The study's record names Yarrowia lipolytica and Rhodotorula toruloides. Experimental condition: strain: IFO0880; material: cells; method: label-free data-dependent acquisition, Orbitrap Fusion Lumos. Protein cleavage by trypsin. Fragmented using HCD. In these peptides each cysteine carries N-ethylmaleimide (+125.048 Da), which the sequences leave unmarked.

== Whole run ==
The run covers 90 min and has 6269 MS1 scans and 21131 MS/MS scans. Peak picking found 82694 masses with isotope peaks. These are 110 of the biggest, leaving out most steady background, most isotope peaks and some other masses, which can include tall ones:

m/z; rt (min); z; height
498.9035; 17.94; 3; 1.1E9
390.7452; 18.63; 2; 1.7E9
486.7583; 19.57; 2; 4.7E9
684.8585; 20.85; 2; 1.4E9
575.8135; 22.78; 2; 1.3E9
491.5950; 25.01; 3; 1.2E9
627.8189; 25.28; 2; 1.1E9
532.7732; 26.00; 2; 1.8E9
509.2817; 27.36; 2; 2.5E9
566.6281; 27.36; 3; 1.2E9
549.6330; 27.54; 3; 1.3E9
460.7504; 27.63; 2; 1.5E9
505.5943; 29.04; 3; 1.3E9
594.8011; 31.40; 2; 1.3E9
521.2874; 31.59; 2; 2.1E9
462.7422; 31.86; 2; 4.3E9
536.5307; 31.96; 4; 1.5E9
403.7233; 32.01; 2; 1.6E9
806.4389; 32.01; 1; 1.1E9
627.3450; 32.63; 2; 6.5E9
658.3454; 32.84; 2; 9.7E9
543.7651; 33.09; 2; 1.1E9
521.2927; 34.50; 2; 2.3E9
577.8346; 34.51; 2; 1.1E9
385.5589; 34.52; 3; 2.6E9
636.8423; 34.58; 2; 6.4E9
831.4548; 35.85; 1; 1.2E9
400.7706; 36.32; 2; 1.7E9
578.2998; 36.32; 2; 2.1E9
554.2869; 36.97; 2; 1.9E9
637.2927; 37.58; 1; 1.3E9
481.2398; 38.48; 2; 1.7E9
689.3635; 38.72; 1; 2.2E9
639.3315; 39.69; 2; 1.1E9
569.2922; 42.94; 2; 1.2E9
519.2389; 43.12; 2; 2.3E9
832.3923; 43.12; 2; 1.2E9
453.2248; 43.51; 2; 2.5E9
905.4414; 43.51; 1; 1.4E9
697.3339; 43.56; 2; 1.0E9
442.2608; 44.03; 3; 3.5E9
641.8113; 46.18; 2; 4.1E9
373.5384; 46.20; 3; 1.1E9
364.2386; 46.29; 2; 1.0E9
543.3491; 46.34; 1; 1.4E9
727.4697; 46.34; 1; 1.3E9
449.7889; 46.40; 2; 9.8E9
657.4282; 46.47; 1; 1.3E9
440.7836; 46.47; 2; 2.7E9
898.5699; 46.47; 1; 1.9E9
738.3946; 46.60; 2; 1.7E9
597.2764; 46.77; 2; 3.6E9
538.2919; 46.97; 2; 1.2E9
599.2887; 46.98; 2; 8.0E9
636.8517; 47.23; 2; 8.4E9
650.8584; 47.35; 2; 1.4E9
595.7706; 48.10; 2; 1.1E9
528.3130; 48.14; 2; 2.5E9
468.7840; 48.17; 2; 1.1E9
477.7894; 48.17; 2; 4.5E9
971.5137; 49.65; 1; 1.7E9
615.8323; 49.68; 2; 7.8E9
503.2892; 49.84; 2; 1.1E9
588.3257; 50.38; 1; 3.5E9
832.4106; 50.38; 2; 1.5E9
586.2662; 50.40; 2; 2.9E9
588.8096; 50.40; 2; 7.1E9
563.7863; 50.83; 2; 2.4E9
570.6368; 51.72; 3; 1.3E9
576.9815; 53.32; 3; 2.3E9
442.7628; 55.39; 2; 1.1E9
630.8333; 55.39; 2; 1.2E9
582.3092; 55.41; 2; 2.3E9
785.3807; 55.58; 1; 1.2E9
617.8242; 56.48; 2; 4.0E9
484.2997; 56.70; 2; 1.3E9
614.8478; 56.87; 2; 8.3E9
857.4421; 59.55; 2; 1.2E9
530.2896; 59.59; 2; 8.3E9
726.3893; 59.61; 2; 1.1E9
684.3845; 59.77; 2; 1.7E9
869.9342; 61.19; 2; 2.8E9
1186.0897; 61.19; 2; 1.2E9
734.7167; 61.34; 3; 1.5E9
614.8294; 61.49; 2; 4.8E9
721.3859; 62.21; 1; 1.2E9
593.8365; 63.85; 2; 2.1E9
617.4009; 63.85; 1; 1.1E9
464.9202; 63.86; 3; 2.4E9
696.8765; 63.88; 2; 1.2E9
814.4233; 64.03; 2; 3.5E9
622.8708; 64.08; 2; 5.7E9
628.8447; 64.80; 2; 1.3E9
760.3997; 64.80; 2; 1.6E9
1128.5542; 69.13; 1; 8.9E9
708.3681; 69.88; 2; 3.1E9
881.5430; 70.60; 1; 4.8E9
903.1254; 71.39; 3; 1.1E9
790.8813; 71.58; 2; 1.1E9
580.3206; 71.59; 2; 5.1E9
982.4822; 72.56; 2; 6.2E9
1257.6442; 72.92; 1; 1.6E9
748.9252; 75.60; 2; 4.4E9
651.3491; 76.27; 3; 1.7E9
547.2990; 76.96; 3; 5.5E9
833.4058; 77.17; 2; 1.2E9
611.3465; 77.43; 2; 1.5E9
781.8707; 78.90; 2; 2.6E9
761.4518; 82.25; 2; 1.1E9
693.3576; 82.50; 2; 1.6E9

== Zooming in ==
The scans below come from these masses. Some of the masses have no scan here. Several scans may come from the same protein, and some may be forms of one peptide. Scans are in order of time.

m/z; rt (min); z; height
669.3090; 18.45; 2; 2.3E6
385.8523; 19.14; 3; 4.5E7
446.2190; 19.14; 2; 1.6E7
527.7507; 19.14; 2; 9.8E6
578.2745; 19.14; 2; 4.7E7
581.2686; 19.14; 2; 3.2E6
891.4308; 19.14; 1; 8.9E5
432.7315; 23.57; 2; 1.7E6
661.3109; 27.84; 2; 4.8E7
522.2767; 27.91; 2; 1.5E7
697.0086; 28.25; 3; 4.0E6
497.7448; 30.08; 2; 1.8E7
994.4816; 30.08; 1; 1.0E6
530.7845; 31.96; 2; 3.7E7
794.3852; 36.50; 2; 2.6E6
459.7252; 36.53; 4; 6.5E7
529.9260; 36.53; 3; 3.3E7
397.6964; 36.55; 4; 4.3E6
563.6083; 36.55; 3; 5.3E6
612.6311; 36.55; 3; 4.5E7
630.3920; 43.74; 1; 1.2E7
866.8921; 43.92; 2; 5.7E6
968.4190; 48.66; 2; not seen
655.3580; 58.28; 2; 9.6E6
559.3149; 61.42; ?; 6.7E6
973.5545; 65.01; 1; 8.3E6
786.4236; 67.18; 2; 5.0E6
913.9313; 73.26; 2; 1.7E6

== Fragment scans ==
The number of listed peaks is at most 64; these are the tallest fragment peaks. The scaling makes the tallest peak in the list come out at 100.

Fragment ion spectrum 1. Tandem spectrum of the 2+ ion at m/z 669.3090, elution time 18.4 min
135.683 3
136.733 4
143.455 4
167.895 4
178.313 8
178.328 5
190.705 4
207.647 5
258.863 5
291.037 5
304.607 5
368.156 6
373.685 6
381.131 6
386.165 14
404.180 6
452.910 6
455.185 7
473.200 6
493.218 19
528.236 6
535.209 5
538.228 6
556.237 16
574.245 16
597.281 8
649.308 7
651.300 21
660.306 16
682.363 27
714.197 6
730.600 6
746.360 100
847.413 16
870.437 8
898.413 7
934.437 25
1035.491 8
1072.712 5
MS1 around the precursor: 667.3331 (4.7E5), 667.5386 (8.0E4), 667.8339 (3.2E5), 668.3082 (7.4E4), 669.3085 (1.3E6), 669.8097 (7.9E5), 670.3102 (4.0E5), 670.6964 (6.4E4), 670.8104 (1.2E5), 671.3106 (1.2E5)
Ion assignments:
mz,ion
493.218,y(5)
649.308,y(7)
746.360,y(8)
373.685,y(8)²⁺
847.413,y(9)
934.437,y(10)
1035.491,y(11)
597.281,y(13)²⁺
404.180,b(5)
682.363,y(8)-CH4SO
870.437,y(10)-CH4SO
386.165,b(5)-H2O
473.200,b(6)-H2O
574.245,b(7)-H2O
660.306,precursor-H2O²⁺
Candidates, best first: {"SGTGTSTPGVGGM(ox)GR": "99%"}

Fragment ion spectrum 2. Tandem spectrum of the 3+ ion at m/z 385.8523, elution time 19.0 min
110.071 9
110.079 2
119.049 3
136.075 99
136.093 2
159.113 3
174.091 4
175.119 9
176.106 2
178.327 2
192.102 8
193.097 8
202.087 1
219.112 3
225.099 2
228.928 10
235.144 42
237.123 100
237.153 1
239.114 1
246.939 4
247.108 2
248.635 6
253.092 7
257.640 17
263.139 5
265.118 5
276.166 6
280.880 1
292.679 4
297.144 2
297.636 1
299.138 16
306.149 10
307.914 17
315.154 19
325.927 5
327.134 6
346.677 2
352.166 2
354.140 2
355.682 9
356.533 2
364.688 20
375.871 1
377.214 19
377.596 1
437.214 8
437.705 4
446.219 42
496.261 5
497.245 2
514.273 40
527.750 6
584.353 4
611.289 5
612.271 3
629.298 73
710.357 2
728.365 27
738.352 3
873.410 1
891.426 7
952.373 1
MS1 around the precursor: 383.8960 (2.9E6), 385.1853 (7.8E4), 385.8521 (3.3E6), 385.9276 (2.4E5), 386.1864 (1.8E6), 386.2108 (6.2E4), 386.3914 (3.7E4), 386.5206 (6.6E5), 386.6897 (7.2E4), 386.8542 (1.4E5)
Ion assignments:
mz,ion
175.119,y(1)
276.166,y(2)
377.214,y(3)
514.273,y(4)
257.640,y(4)²⁺
629.298,y(5)
315.154,y(5)²⁺
728.365,y(6)
364.688,y(6)²⁺
891.426,y(7)
446.219,y(7)²⁺
527.750,y(8)²⁺
265.118,b(2)
496.261,y(4)-H2O
497.245,y(4)-NH3
248.635,y(4)-H2O²⁺
611.289,y(5)-H2O
612.271,y(5)-NH3
306.149,y(5)-H2O²⁺
710.357,y(6)-H2O
355.682,y(6)-H2O²⁺
437.214,y(7)-H2O²⁺
437.705,y(7)-NH3²⁺
247.108,b(2)-H2O
237.123,a(2)
225.099,int(DH-CO)
235.144,int(YV-CO)
239.114,int(HT)
253.092,int(DH)
263.139,int(YV)
299.138,int(YY-CO)
327.134,int(YY)
354.140,int(DHT)
110.071,Imm-H
136.075,Imm-Y
Candidates, best first: {"TYYVDHTTR": "99%"}

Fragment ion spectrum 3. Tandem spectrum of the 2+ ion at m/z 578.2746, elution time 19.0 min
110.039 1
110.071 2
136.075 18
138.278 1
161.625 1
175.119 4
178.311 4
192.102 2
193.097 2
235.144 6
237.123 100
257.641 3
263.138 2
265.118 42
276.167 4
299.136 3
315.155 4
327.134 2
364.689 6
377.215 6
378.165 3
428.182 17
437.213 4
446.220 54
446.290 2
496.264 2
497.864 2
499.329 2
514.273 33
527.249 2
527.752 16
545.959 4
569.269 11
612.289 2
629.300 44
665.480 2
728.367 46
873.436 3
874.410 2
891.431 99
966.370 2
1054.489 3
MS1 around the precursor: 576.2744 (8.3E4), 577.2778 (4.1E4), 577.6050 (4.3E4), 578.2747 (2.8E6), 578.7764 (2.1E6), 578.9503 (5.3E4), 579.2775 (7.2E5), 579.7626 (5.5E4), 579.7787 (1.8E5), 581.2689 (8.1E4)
The same neutral mass as scan 2, in a different charge state and at about the same time. The peaks in common include scan 2's y(4)²⁺, y(5), y(5)²⁺, y(6), y(6)²⁺, y(7), y(7)²⁺ and y(8)²⁺.
Ion assignments:
mz,ion
175.119,y(1)
276.167,y(2)
377.215,y(3)
514.273,y(4)
257.641,y(4)²⁺
629.300,y(5)
315.155,y(5)²⁺
728.367,y(6)
364.689,y(6)²⁺
891.431,y(7)
446.220,y(7)²⁺
1054.489,y(8)
527.752,y(8)²⁺
265.118,b(2)
428.182,b(3)
527.249,b(4)
496.264,y(4)-H2O
874.410,y(7)-NH3
437.213,y(7)-H2O²⁺
237.123,a(2)
569.269,precursor-H2O²⁺
235.144,int(YV-CO)
263.138,int(YV)
327.134,int(YY)
378.165,int(YVD)
110.071,Imm-H
136.075,Imm-Y
Candidates, best first: {"TYYVDHTTR": "99%"}

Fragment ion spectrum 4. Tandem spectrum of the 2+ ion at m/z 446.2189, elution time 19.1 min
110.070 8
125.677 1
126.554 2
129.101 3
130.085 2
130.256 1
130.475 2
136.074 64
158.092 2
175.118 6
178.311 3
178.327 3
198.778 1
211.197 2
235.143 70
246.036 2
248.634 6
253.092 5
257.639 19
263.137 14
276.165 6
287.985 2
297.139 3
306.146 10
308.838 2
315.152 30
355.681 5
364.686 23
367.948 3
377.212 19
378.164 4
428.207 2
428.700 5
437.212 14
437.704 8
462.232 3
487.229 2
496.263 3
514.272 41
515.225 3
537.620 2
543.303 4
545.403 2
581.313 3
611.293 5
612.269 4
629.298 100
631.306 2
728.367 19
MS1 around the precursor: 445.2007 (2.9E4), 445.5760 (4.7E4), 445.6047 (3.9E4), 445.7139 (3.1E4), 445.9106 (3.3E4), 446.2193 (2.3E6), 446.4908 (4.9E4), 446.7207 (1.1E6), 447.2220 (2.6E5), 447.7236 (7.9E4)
Against scan 3, this peptide measures about 264.11 Da lighter. The two peak together, so the shorter may have broken off the longer in the ion source. Shared peaks include scan 3's y(2), y(3), y(4), y(4)²⁺, y(5), y(5)²⁺, y(6) and y(6)²⁺. Moved by the same mass: that scan's b(4) to 263.137 (b(2) here).
Ion assignments:
mz,ion
175.118,y(1)
276.165,y(2)
377.212,y(3)
514.272,y(4)
257.639,y(4)²⁺
629.298,y(5)
315.152,y(5)²⁺
728.367,y(6)
364.686,y(6)²⁺
263.137,b(2)
378.164,b(3)
515.225,b(4)
158.092,y(1)-NH3
496.263,y(4)-H2O
248.634,y(4)-H2O²⁺
611.293,y(5)-H2O
612.269,y(5)-NH3
306.146,y(5)-H2O²⁺
355.681,y(6)-H2O²⁺
235.143,a(2)
487.229,a(4)
437.212,precursor-H2O²⁺
437.704,precursor-NH3²⁺
253.092,int(DH)
110.070,Imm-H
136.074,Imm-Y
Candidates, best first: {"YVDHTTR": "99%"}

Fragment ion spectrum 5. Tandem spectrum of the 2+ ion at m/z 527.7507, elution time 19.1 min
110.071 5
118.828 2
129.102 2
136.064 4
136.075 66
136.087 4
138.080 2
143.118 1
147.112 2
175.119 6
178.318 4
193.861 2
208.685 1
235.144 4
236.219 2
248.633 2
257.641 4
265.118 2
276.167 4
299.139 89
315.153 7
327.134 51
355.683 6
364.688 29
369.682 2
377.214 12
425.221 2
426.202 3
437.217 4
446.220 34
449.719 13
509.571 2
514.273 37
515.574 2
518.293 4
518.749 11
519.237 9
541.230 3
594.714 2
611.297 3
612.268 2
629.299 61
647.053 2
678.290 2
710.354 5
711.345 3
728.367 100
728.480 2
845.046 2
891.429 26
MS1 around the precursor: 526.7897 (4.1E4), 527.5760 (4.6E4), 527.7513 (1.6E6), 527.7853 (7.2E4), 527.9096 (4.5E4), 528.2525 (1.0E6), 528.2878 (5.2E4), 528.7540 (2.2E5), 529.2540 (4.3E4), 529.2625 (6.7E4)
Against scan 3, this peptide measures about 101.05 Da lighter. The two peak together, so the shorter may have broken off the longer in the ion source. Recurring here: scan 3's y(4), y(4)²⁺, y(5), y(5)²⁺, y(6), y(6)²⁺, y(7) and y(7)²⁺. Moved by the same mass: scan 3's b(3) to 327.134 (b(2) here), b(4) to 426.202 (b(3) here).
Ion assignments:
mz,ion
175.119,y(1)
276.167,y(2)
377.214,y(3)
514.273,y(4)
257.641,y(4)²⁺
629.299,y(5)
315.153,y(5)²⁺
728.367,y(6)
364.688,y(6)²⁺
891.429,y(7)
446.220,y(7)²⁺
327.134,b(2)
426.202,b(3)
541.230,b(4)
678.290,b(5)
248.633,y(4)-H2O²⁺
612.268,y(5)-NH3
710.354,y(6)-H2O
711.345,y(6)-NH3
355.683,y(6)-H2O²⁺
437.217,y(7)-H2O²⁺
299.139,a(2)
518.749,precursor-H2O²⁺
519.237,precursor-NH3²⁺
110.071,Imm-H
136.075,Imm-Y
Candidates, best first: {"YYVDHTTR": "99%"}

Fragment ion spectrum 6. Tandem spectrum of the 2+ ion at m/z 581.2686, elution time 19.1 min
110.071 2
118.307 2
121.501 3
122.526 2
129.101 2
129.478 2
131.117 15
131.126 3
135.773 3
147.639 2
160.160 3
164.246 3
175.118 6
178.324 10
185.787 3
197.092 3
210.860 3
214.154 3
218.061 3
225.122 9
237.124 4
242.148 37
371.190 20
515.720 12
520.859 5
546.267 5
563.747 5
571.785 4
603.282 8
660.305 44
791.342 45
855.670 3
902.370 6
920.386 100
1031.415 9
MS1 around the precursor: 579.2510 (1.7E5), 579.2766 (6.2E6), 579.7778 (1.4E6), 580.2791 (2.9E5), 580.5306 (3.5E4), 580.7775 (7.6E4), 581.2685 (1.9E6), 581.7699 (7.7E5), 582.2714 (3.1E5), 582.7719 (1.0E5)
Ion assignments:
mz,ion
175.118,y(1)
546.267,y(5)
603.282,y(6)
660.305,y(7)
791.342,y(8)
920.386,y(9)
242.148,b(2)
371.190,b(3)
902.370,y(9)-H2O
1031.415,y(10)-NH3
515.720,y(10)-H2O²⁺
225.122,b(2)-NH3
214.154,a(2)
Candidates, best first: {"LQEMGGGAQDR": "99%"}

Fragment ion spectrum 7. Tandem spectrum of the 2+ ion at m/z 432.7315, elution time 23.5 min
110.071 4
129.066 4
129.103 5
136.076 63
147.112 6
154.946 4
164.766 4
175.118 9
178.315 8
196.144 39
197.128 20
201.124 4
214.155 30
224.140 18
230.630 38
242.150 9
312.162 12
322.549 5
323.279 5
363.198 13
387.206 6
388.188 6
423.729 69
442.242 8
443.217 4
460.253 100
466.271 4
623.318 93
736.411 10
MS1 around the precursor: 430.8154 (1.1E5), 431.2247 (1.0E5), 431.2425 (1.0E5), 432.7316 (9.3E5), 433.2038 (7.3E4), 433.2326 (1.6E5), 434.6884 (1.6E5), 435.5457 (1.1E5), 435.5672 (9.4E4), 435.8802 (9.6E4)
Ion assignments:
mz,ion
175.118,y(1)
363.198,y(3)
460.253,y(4)
230.630,y(4)²⁺
623.318,y(5)
312.162,y(5)²⁺
736.411,y(6)
242.150,b(2)
442.242,y(4)-H2O
443.217,y(4)-NH3
224.140,b(2)-H2O
387.206,b(3)-H2O
388.188,b(3)-NH3
214.155,a(2)
423.729,precursor-H2O²⁺
136.076,Imm-Y
Candidates, best first: {"QIYPTSR": "85%"}

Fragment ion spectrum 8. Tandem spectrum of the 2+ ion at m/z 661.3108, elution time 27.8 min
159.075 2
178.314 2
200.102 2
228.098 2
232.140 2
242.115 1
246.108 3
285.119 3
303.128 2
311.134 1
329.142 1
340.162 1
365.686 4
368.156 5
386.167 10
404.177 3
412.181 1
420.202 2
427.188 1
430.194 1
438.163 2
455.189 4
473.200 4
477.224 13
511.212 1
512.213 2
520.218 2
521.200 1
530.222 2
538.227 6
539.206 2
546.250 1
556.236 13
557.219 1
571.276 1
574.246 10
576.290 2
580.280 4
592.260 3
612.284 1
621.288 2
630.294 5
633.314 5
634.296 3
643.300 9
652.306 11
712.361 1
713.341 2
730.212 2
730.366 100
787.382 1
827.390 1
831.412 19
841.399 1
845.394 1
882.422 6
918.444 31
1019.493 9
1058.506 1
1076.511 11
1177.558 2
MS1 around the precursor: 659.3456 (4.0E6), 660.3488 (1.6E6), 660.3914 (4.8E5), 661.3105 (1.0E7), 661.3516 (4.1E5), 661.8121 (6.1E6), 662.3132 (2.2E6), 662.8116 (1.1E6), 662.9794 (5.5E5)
Compared with scan 1, the neutral mass is about 16.00 Da lighter. The peaks in common include scan 1's b(5). Moved by the same mass, divided by the ion's charge: that scan's y(5) to 477.224, y(7) to 633.314, y(8) to 730.366, y(8)²⁺ to 365.686, y(9) to 831.412.
Ion assignments:
mz,ion
232.140,y(2)
420.202,y(4)
477.224,y(5)
576.290,y(6)
633.314,y(7)
730.366,y(8)
365.686,y(8)²⁺
831.412,y(9)
918.444,y(10)
1019.493,y(11)
1076.511,y(12)
1177.558,y(13)
246.108,b(3)
303.128,b(4)
404.177,b(5)
592.260,b(7)
845.394,b(10)
713.341,y(8)-NH3
1058.506,y(12)-H2O
580.280,y(13)-H2O²⁺
228.098,b(3)-H2O
285.119,b(4)-H2O
386.167,b(5)-H2O
473.200,b(6)-H2O
574.246,b(7)-H2O
827.390,b(10)-H2O
652.306,precursor-H2O²⁺
159.075,int(GT)
Candidates, best first: {"SGTGTSTPGVGGMGR": "99%"}

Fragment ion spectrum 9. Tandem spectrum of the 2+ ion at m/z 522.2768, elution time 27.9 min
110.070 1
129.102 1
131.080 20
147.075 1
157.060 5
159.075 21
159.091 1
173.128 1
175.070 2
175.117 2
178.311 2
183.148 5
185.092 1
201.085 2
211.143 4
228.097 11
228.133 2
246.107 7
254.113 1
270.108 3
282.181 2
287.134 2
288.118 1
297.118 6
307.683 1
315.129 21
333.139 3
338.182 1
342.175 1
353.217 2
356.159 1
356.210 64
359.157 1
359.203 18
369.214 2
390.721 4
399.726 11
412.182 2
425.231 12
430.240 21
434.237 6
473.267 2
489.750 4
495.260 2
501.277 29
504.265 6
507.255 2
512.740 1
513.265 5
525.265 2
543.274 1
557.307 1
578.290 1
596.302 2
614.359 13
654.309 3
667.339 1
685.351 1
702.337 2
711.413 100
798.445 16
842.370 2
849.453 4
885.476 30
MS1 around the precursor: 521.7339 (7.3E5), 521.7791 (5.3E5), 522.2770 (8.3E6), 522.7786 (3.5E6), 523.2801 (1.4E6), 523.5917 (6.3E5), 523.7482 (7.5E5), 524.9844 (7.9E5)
Ion assignments:
mz,ion
175.117,y(1)
359.203,y(3)
430.240,y(4)
501.277,y(5)
614.359,y(6)
307.683,y(6)²⁺
711.413,y(7)
356.210,y(7)²⁺
798.445,y(8)
399.726,y(8)²⁺
885.476,y(9)
159.075,b(2)
246.107,b(3)
333.139,b(4)
543.274,b(6)
685.351,b(8)
342.175,y(3)-NH3
390.721,y(8)-H2O²⁺
434.237,y(9)-H2O²⁺
228.097,b(3)-H2O
315.129,b(4)-H2O
412.182,b(5)-H2O
525.265,b(6)-H2O
596.302,b(7)-H2O
667.339,b(8)-H2O
131.080,a(2)
147.075,int(SS-CO)
157.060,int(SS-H2O)
175.070,int(SS)
183.148,int(PL-CO)
185.092,int(SP)
211.143,int(PL)
282.181,int(PLA)
353.217,int(PLAA)
369.214,int(SPLA)
Candidates, best first: {"SASSPLAAPSR": "99%"}

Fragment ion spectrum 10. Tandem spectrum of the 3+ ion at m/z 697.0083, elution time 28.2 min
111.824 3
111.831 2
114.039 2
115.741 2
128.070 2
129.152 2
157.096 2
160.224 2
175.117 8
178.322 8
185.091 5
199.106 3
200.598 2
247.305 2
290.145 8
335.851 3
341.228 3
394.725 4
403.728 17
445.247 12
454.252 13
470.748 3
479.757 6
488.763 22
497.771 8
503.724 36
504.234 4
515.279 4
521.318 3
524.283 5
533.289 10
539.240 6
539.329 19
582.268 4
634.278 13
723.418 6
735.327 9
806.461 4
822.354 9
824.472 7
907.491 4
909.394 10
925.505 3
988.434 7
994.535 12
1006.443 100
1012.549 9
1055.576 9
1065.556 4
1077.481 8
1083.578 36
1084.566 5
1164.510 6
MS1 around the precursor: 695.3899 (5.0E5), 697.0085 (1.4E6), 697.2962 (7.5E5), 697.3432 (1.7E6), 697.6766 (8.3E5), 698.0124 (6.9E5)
Ion assignments:
mz,ion
175.117,y(1)
290.145,y(2)
634.278,y(6)
735.327,y(7)
822.354,y(8)
909.394,y(9)
1006.443,y(10)
503.724,y(10)²⁺
1077.481,y(11)
539.240,y(11)²⁺
1164.510,y(12)
341.228,b(3)
539.329,b(5)
723.418,b(7)
824.472,b(8)
925.505,b(9)
1012.549,b(10)
1083.578,b(11)
988.434,y(10)-H2O
521.318,b(5)-H2O
806.461,b(8)-H2O
403.728,b(8)-H2O²⁺
907.491,b(9)-H2O
454.252,b(9)-H2O²⁺
994.535,b(10)-H2O
497.771,b(10)-H2O²⁺
1065.556,b(11)-H2O
533.289,b(11)-H2O²⁺
1055.576,a(11)
157.096,int(PS-CO)
185.091,int(PS)
199.106,int(PT)
Candidates, best first: {"RLAPTPSTTSAPSSTGTADDR": "99%"}

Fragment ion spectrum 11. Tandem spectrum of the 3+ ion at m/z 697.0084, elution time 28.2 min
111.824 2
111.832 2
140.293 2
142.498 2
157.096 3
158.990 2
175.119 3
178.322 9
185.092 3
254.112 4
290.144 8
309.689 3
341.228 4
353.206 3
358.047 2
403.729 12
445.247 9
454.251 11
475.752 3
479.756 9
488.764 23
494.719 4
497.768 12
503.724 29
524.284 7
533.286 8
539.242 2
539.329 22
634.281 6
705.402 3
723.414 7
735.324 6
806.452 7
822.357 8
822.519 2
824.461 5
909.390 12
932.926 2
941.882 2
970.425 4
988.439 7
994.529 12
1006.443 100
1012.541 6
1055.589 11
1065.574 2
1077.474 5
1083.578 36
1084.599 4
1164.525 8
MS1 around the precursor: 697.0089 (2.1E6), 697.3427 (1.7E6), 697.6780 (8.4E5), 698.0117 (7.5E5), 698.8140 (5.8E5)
The same precursor as scan 10 and at about the same time. Recurring here: that scan's y(6), y(7), y(8), y(9), y(10), y(10)²⁺, y(11) and y(11)²⁺.
Ion assignments:
mz,ion
175.119,y(1)
290.144,y(2)
634.281,y(6)
735.324,y(7)
822.357,y(8)
909.390,y(9)
1006.443,y(10)
503.724,y(10)²⁺
1077.474,y(11)
539.242,y(11)²⁺
341.228,b(3)
539.329,b(5)
723.414,b(7)
824.461,b(8)
1012.541,b(10)
1083.578,b(11)
988.439,y(10)-H2O
494.719,y(10)-H2O²⁺
309.689,b(6)-H2O²⁺
705.402,b(7)-H2O
353.206,b(7)-H2O²⁺
806.452,b(8)-H2O
403.729,b(8)-H2O²⁺
454.251,b(9)-H2O²⁺
994.529,b(10)-H2O
497.768,b(10)-H2O²⁺
1065.574,b(11)-H2O
533.286,b(11)-H2O²⁺
1055.589,a(11)
157.096,int(PS-CO)
185.092,int(PS)
Candidates, best first: {"RLAPTPSTTSAPSSTGTADDR": "99%"}

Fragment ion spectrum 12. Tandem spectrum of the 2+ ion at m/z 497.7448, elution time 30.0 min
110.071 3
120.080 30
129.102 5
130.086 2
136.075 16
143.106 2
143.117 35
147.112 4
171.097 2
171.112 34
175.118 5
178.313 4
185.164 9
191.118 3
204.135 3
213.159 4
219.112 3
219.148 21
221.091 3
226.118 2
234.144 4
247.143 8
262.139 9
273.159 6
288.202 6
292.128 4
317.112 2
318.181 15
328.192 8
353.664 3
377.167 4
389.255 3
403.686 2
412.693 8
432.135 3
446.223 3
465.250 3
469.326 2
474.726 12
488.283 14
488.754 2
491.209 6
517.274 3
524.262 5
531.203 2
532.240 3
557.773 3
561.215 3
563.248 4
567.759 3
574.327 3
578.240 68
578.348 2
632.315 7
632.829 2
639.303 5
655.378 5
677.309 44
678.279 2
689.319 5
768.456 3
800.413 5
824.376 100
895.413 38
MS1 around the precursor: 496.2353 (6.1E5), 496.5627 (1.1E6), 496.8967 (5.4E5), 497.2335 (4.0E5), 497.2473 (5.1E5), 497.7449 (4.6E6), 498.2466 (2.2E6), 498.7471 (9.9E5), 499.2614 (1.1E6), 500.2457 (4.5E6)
Ion assignments:
mz,ion
147.112,y(1)
262.139,y(2)
377.167,y(3)
491.209,y(4)
578.240,y(5)
677.309,y(6)
824.376,y(7)
412.693,y(7)²⁺
895.413,y(8)
171.112,b(2)
318.181,b(3)
129.102,y(1)-H2O
130.086,y(1)-NH3
561.215,y(5)-NH3
403.686,y(7)-H2O²⁺
143.117,a(2)
191.118,int(AF-CO)
219.112,int(AF)
219.148,int(FV-CO)
247.143,int(FV)
432.135,int(SNDD)
120.080,Imm-F
Candidates, best first: {"VAFVSNDDK": "99%"}

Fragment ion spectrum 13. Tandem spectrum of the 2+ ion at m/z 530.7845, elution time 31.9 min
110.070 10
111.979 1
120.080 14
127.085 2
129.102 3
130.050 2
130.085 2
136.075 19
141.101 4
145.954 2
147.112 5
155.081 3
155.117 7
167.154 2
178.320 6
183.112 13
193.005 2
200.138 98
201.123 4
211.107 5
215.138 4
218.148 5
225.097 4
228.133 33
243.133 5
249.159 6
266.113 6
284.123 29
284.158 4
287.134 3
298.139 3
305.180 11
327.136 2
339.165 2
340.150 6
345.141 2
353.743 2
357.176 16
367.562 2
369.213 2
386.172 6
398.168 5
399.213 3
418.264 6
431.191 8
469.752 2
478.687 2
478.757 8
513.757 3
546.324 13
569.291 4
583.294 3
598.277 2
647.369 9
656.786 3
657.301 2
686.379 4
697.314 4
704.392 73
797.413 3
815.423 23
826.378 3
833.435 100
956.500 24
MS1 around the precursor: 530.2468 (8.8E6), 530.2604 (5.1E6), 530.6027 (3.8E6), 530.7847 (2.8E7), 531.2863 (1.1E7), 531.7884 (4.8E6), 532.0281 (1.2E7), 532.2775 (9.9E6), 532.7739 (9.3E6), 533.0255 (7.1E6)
Ion assignments:
mz,ion
147.112,y(1)
218.148,y(2)
305.180,y(3)
418.264,y(4)
546.324,y(6)
647.369,y(7)
704.392,y(8)
833.435,y(9)
228.133,b(2)
357.176,b(3)
129.102,y(1)-H2O
130.085,y(1)-NH3
201.123,y(2)-NH3
686.379,y(8)-H2O
815.423,y(9)-H2O
211.107,b(2)-NH3
339.165,b(3)-H2O
340.150,b(3)-NH3
826.378,b(9)-NH3
200.138,a(2)
215.138,int(LE-CO)
243.133,int(LE)
287.134,int(GTGA)
345.141,int(EGTG)
Candidates, best first: {"NLEGTGALSAK": "99%"}

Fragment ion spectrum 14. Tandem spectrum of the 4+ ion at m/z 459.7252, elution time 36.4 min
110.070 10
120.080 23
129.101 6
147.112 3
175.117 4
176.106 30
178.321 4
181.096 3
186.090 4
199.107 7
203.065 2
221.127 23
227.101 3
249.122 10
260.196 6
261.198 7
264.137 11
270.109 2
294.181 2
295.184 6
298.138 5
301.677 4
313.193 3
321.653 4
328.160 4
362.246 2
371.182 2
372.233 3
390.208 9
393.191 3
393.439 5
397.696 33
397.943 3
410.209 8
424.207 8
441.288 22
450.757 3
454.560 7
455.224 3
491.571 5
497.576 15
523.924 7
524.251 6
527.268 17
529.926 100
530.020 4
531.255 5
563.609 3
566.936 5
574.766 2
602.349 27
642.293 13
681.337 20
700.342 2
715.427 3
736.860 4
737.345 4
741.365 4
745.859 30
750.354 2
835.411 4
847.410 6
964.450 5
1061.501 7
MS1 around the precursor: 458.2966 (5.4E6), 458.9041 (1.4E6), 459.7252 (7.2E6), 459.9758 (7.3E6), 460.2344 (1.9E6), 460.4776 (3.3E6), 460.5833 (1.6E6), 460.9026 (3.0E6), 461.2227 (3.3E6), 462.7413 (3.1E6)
Ion assignments:
mz,ion
175.117,y(1)
390.208,y(3)
527.268,y(4)
264.137,y(4)²⁺
642.293,y(5)
321.653,y(5)²⁺
741.365,y(6)
371.182,y(6)²⁺
681.337,y(11)²⁺
454.560,y(11)³⁺
745.859,y(12)²⁺
497.576,y(12)³⁺
529.926,y(13)³⁺
397.696,y(13)⁴⁺
563.609,y(14)³⁺
249.122,b(2)
736.860,y(12)-H2O²⁺
737.345,y(12)-NH3²⁺
328.160,b(3)-H2O
221.127,a(2)
455.224,precursor-H2O⁴⁺
181.096,int(TP-H2O)
199.107,int(TP)
227.101,int(PE)
410.209,int(YFV)
700.342,int(PEGRPY)
110.070,Imm-H
120.080,Imm-F
397.943,y(13)⁴⁺ isotope
Candidates, best first: {"FTPEGRPYFVDHNTR": "99%"}

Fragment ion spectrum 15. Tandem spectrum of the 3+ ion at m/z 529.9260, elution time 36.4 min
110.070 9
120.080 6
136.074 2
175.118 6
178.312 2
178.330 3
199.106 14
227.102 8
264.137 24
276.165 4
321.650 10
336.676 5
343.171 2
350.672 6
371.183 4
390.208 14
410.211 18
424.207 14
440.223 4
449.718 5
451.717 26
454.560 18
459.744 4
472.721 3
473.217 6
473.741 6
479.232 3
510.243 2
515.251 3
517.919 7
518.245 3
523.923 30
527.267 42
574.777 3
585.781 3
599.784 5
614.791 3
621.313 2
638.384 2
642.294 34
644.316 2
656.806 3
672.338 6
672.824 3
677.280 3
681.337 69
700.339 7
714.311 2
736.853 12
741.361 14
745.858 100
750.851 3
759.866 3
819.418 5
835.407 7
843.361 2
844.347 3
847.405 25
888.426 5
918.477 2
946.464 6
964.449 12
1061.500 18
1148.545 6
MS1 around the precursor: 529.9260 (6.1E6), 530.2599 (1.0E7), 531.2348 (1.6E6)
Relative to scan 14, the neutral mass is about 248.12 Da lighter. The two peak together, so the shorter may have broken off the longer in the ion source. The peaks in common include scan 14's y(4)²⁺, y(5), y(5)²⁺, y(6), y(6)²⁺, y(11)²⁺, y(11)³⁺ and y(12)²⁺.
Ion assignments:
mz,ion
175.118,y(1)
276.165,y(2)
390.208,y(3)
527.267,y(4)
264.137,y(4)²⁺
642.294,y(5)
321.650,y(5)²⁺
741.361,y(6)
371.183,y(6)²⁺
888.426,y(7)
1148.545,y(9)
574.777,y(9)²⁺
681.337,y(11)²⁺
454.560,y(11)³⁺
745.858,y(12)²⁺
227.102,b(2)
440.223,b(4)
700.339,b(6)
350.672,b(6)²⁺
847.405,b(7)
424.207,b(7)²⁺
473.741,b(8)²⁺
1061.500,b(9)
599.784,b(10)²⁺
656.806,b(11)²⁺
510.243,y(4)-NH3
644.316,y(10)-NH3²⁺
672.338,y(11)-H2O²⁺
672.824,y(11)-NH3²⁺
736.853,y(12)-H2O²⁺
199.106,a(2)
523.923,precursor-H2O³⁺
343.171,int(EGR)
110.070,Imm-H
120.080,Imm-F
136.074,Imm-Y
Candidates, best first: {"PEGRPYFVDHNTR": "99%"}

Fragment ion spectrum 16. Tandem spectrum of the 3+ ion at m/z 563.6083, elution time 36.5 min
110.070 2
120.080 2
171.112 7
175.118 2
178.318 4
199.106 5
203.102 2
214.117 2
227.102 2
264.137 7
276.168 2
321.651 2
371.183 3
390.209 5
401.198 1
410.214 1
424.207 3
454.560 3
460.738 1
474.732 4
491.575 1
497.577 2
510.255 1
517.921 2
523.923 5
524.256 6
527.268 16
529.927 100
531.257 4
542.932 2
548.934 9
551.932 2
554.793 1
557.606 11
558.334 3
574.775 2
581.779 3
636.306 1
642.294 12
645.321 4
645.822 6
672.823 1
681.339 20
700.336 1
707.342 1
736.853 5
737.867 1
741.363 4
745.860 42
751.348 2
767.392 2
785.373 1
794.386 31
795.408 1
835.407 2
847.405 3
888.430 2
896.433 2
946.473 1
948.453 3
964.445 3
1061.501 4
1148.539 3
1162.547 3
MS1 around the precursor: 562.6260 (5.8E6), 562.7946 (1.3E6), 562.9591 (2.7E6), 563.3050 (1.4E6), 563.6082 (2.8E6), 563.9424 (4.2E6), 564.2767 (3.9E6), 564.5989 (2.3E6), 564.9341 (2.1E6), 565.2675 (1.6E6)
Relative to scan 15, this peptide measures about 101.05 Da heavier. The two peak together, so the shorter may have broken off the longer in the ion source. The peaks in common include that scan's y(6), y(6)²⁺, y(7), y(9), y(9)²⁺, y(11)²⁺, y(11)³⁺ and y(12)²⁺. Shifted by that mass, divided by the ion's charge: scan 15's b(6)²⁺ to 401.198 (b(7)²⁺ here), b(7) to 948.453 (b(8) here), b(7)²⁺ to 474.732 (b(8)²⁺ here), b(9) to 1162.547 (b(10) here).
Ion assignments:
mz,ion
175.118,y(1)
276.168,y(2)
390.209,y(3)
527.268,y(4)
264.137,y(4)²⁺
642.294,y(5)
321.651,y(5)²⁺
741.363,y(6)
371.183,y(6)²⁺
888.430,y(7)
1148.539,y(9)
574.775,y(9)²⁺
681.339,y(11)²⁺
454.560,y(11)³⁺
745.860,y(12)²⁺
497.577,y(12)³⁺
794.386,y(13)²⁺
529.927,y(13)³⁺
199.106,b(2)
401.198,b(7)²⁺
948.453,b(8)
474.732,b(8)²⁺
1162.547,b(10)
581.779,b(10)²⁺
672.823,y(11)-NH3²⁺
736.853,y(12)-H2O²⁺
785.373,y(13)-H2O²⁺
171.112,a(2)
557.606,precursor-H2O³⁺
227.102,int(PE)
700.336,int(PEGRPY)
110.070,Imm-H
120.080,Imm-F
Candidates, best first: {"TPEGRPYFVDHNTR": "99%"}

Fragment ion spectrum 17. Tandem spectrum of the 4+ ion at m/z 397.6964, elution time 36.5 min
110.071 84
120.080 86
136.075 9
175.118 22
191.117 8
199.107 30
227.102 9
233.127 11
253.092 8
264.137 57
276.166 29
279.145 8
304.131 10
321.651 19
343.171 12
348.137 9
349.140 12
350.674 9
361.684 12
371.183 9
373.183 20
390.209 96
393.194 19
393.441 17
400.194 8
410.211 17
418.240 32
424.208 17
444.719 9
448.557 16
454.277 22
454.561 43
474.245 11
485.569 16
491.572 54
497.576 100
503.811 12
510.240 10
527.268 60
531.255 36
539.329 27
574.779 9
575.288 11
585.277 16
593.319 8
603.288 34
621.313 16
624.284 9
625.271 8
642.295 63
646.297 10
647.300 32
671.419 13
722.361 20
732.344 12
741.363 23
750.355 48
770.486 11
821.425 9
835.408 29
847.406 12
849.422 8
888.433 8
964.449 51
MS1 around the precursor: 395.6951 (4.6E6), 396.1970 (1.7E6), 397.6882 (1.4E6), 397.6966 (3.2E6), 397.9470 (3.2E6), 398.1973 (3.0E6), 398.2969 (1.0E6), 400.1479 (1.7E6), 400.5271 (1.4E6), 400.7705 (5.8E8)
The same neutral mass as scan 15, in a different charge state and at about the same time. Shared peaks include that scan's y(4)²⁺, y(5), y(5)²⁺, y(6), y(6)²⁺, y(7), y(9)²⁺ and y(11)³⁺.
Ion assignments:
mz,ion
175.118,y(1)
276.166,y(2)
390.209,y(3)
527.268,y(4)
264.137,y(4)²⁺
642.295,y(5)
321.651,y(5)²⁺
741.363,y(6)
371.183,y(6)²⁺
888.433,y(7)
444.719,y(7)²⁺
574.779,y(9)²⁺
454.561,y(11)³⁺
497.576,y(12)³⁺
227.102,b(2)
350.674,b(6)²⁺
847.406,b(7)
424.208,b(7)²⁺
531.255,b(9)²⁺
400.194,b(10)³⁺
373.183,y(3)-NH3
510.240,y(4)-NH3
624.284,y(5)-H2O
625.271,y(5)-NH3
199.107,a(2)
393.194,precursor-H2O⁴⁺
393.441,precursor-NH3⁴⁺
253.092,int(DH)
343.171,int(EGR)
474.245,int(GRPY)
110.071,Imm-H
120.080,Imm-F
136.075,Imm-Y
Candidates, best first: {"PEGRPYFVDHNTR": "99%"}

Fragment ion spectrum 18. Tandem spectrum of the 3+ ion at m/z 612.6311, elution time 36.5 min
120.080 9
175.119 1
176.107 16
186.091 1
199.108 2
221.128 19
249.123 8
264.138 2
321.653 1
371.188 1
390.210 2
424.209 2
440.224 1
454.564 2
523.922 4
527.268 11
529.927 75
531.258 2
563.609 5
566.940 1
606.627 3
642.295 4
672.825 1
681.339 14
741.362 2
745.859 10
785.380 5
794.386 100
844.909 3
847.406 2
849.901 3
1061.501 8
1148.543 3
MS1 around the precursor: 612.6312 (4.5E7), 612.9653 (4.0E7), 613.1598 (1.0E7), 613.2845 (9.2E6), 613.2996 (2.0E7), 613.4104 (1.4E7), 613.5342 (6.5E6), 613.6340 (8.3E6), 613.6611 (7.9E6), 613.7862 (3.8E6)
The same neutral mass as scan 14, at another charge and at about the same time. Recurring here: that scan's y(5), y(5)²⁺, y(6), y(6)²⁺, y(11)²⁺, y(12)²⁺, y(13)³⁺ and y(14)³⁺.
Ion assignments:
mz,ion
175.119,y(1)
390.210,y(3)
527.268,y(4)
264.138,y(4)²⁺
642.295,y(5)
321.653,y(5)²⁺
741.362,y(6)
371.188,y(6)²⁺
1148.543,y(9)
681.339,y(11)²⁺
745.859,y(12)²⁺
794.386,y(13)²⁺
529.927,y(13)³⁺
844.909,y(14)²⁺
563.609,y(14)³⁺
249.123,b(2)
672.825,y(11)-NH3²⁺
221.128,a(2)
606.627,precursor-H2O³⁺
199.108,int(TP)
440.224,int(PEGR)
120.080,Imm-F
Candidates, best first: {"FTPEGRPYFVDHNTR": "99%"}

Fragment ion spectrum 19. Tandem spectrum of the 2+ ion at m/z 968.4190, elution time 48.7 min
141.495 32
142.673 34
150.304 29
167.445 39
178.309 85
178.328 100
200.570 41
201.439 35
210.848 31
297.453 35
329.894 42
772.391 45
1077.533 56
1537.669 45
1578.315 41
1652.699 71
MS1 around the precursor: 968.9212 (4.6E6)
Ion assignments:
mz,ion
772.391,y(8)
1077.533,y(11)
1537.669,y(15)
1652.699,y(16)
Candidates, best first: {"PWDSEDESFAASSPSPAR": "60%"}

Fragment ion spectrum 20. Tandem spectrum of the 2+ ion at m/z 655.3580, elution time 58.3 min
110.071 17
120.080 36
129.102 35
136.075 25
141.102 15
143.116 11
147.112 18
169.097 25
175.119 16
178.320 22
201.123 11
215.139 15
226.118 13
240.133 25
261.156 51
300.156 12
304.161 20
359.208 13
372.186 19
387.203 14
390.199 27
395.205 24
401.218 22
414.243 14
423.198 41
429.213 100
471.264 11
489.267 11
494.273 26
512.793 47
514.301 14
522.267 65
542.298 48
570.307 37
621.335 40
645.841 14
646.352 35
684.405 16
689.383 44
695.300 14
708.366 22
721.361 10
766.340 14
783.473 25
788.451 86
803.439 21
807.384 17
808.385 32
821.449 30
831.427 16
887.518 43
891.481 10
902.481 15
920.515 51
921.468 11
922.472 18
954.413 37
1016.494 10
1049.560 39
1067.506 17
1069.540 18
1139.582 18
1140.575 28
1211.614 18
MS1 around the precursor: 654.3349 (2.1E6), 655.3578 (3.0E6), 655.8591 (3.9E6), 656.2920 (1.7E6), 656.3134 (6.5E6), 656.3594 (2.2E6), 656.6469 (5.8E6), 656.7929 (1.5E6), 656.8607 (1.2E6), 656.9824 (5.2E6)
Ion assignments: -
Candidates, best first: unidentified

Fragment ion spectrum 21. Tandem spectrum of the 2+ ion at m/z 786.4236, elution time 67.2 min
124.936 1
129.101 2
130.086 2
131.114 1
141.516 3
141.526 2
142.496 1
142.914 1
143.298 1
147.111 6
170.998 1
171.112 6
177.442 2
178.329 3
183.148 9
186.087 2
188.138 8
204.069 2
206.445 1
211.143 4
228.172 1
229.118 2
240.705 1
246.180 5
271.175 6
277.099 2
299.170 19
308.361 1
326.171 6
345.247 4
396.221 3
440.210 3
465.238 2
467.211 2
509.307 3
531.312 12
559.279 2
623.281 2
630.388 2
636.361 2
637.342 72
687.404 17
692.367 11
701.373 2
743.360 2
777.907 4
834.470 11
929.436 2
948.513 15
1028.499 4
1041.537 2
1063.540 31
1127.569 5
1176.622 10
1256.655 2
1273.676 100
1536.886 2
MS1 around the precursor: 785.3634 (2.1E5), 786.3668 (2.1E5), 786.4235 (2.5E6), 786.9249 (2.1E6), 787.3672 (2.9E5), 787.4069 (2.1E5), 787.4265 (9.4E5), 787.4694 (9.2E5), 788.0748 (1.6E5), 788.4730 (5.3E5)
Ion assignments:
mz,ion
147.111,y(1)
246.180,y(2)
345.247,y(3)
531.312,y(5)
630.388,y(6)
687.404,y(7)
834.470,y(8)
948.513,y(9)
1063.540,y(10)
1176.622,y(11)
1273.676,y(12)
637.342,y(12)²⁺
701.373,y(13)²⁺
171.112,b(2)
299.170,b(3)
396.221,b(4)
509.307,b(5)
1041.537,b(10)
129.101,y(1)-H2O
130.086,y(1)-NH3
228.172,y(2)-H2O
1256.655,y(12)-NH3
692.367,y(13)-H2O²⁺
271.175,a(3)
777.907,precursor-NH3²⁺
183.148,int(PI-CO)
186.087,int(GQ)
211.143,int(PI)
229.118,int(ID)
326.171,int(PID)
440.210,int(PIDN)
Candidates, best first: {"LGQPIDNFGVGEVVK": "99%"}

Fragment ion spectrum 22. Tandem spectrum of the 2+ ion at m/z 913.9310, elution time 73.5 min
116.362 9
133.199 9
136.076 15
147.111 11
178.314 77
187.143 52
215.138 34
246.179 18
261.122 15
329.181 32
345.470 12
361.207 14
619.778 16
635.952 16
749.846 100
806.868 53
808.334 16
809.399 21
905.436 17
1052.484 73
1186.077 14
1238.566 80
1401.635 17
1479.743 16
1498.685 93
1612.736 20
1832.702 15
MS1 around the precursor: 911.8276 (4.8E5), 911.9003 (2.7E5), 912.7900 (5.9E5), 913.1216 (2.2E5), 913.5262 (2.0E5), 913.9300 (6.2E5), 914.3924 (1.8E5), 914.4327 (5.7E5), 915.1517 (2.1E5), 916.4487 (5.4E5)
Ion assignments:
mz,ion
147.111,y(1)
246.179,y(2)
361.207,y(3)
809.399,y(7)
1052.484,y(9)
1238.566,y(10)
619.778,y(10)²⁺
1401.635,y(11)
1498.685,y(12)
749.846,y(12)²⁺
1612.736,y(13)
806.868,y(13)²⁺
215.138,b(2)
329.181,b(3)
187.143,a(2)
905.436,precursor-NH3²⁺
261.122,int(PY)
136.076,Imm-Y
Candidates, best first: {"TLNPYWNESFDVDVK": "99%"}

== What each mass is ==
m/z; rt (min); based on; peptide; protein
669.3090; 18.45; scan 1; SGTGTSTPGVGGM(ox)GR; DUF500-domain containing protein (A0A2S9ZWD1)
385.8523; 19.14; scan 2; TYYVDHTTR; E3 ubiquitin-protein ligase (A0A511KGY4)
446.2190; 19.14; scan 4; YVDHTTR; E3 ubiquitin-protein ligase (A0A511KGY4)
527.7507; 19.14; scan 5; YYVDHTTR; E3 ubiquitin-protein ligase (A0A511KGY4)
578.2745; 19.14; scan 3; TYYVDHTTR; E3 ubiquitin-protein ligase (A0A511KGY4)
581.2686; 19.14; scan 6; LQEMGGGAQDR; CPSF A subunit region-domain containing protein (A0A0K3CBU2)
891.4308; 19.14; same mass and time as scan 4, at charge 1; YVDHTTR; E3 ubiquitin-protein ligase (A0A511KGY4)
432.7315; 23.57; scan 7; QIYPTSR; CPSF A subunit region-domain containing protein (A0A0K3CBU2)
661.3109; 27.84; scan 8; SGTGTSTPGVGGMGR; DUF500-domain containing protein (A0A2S9ZWD1)
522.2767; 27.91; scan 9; SASSPLAAPSR; DUF500-domain containing protein (A0A2S9ZWD1)
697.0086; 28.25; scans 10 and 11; RLAPTPSTTSAPSSTGTADDR; CPSF A subunit region-domain containing protein (A0A0K3CBU2)
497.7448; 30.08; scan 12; VAFVSNDDK; CPSF A subunit region-domain containing protein (A0A0K3CBU2)
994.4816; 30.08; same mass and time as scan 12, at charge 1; VAFVSNDDK; CPSF A subunit region-domain containing protein (A0A0K3CBU2)
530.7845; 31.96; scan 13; NLEGTGALSAK; DUF500-domain containing protein (A0A2S9ZWD1)
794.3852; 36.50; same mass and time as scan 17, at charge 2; PEGRPYFVDHNTR; E3 ubiquitin-protein ligase (A0A511KGY4)
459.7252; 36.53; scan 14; FTPEGRPYFVDHNTR; E3 ubiquitin-protein ligase (A0A511KGY4)
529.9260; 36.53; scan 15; PEGRPYFVDHNTR; E3 ubiquitin-protein ligase (A0A511KGY4)
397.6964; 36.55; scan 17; PEGRPYFVDHNTR; E3 ubiquitin-protein ligase (A0A511KGY4)
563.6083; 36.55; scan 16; TPEGRPYFVDHNTR; E3 ubiquitin-protein ligase (A0A511KGY4)
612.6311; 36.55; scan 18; FTPEGRPYFVDHNTR; E3 ubiquitin-protein ligase (A0A511KGY4)
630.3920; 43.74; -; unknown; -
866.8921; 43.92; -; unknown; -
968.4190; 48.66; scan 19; PWDSEDESFAASSPSPAR (uncertain); DUF500-domain containing protein (A0A2S9ZWD1), if the peptide is right
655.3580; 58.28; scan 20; unknown; -
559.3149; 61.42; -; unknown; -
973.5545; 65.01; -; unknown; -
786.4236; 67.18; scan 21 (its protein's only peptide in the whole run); LGQPIDNFGVGEVVK; BY PROTMAP: gi|472587070|gb|EMS24569.1| NADP-dependent leukotriene B4 12-hydroxydehydrogenase [Rhodosporidium toruloides NP11] (A0A0K3C6R5) (rests on one peptide)
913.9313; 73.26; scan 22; TLNPYWNESFDVDVK; E3 ubiquitin-protein ligase (A0A511KGY4)

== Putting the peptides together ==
- Scans 1, 8, 9 and 13: 3 peptides of DUF500-domain containing protein (AAT19DRAFT_11708, A0A2S9ZWD1). These scans cover residues 135-145, 543-553 and 675-689 of its 742 residues. Scan 19 may belong here too.
- Scans 2, 3, 4, 5, 14, 15, 16, 17, 18 and 22: 7 peptides of E3 ubiquitin-protein ligase (Rt10032_c08g3629, A0A511KGY4). These scans cover residues 57-71, 251-259 and 351-365 of its 827 residues.
- Scans 6, 7, 10, 11 and 12: 4 peptides of CPSF A subunit region-domain containing protein (FGENESH: predicted gene_6.2, A0A0K3CBU2). These scans cover residues 585-605, 654-660, 926-936 and 1423-1431 of its 1587 residues.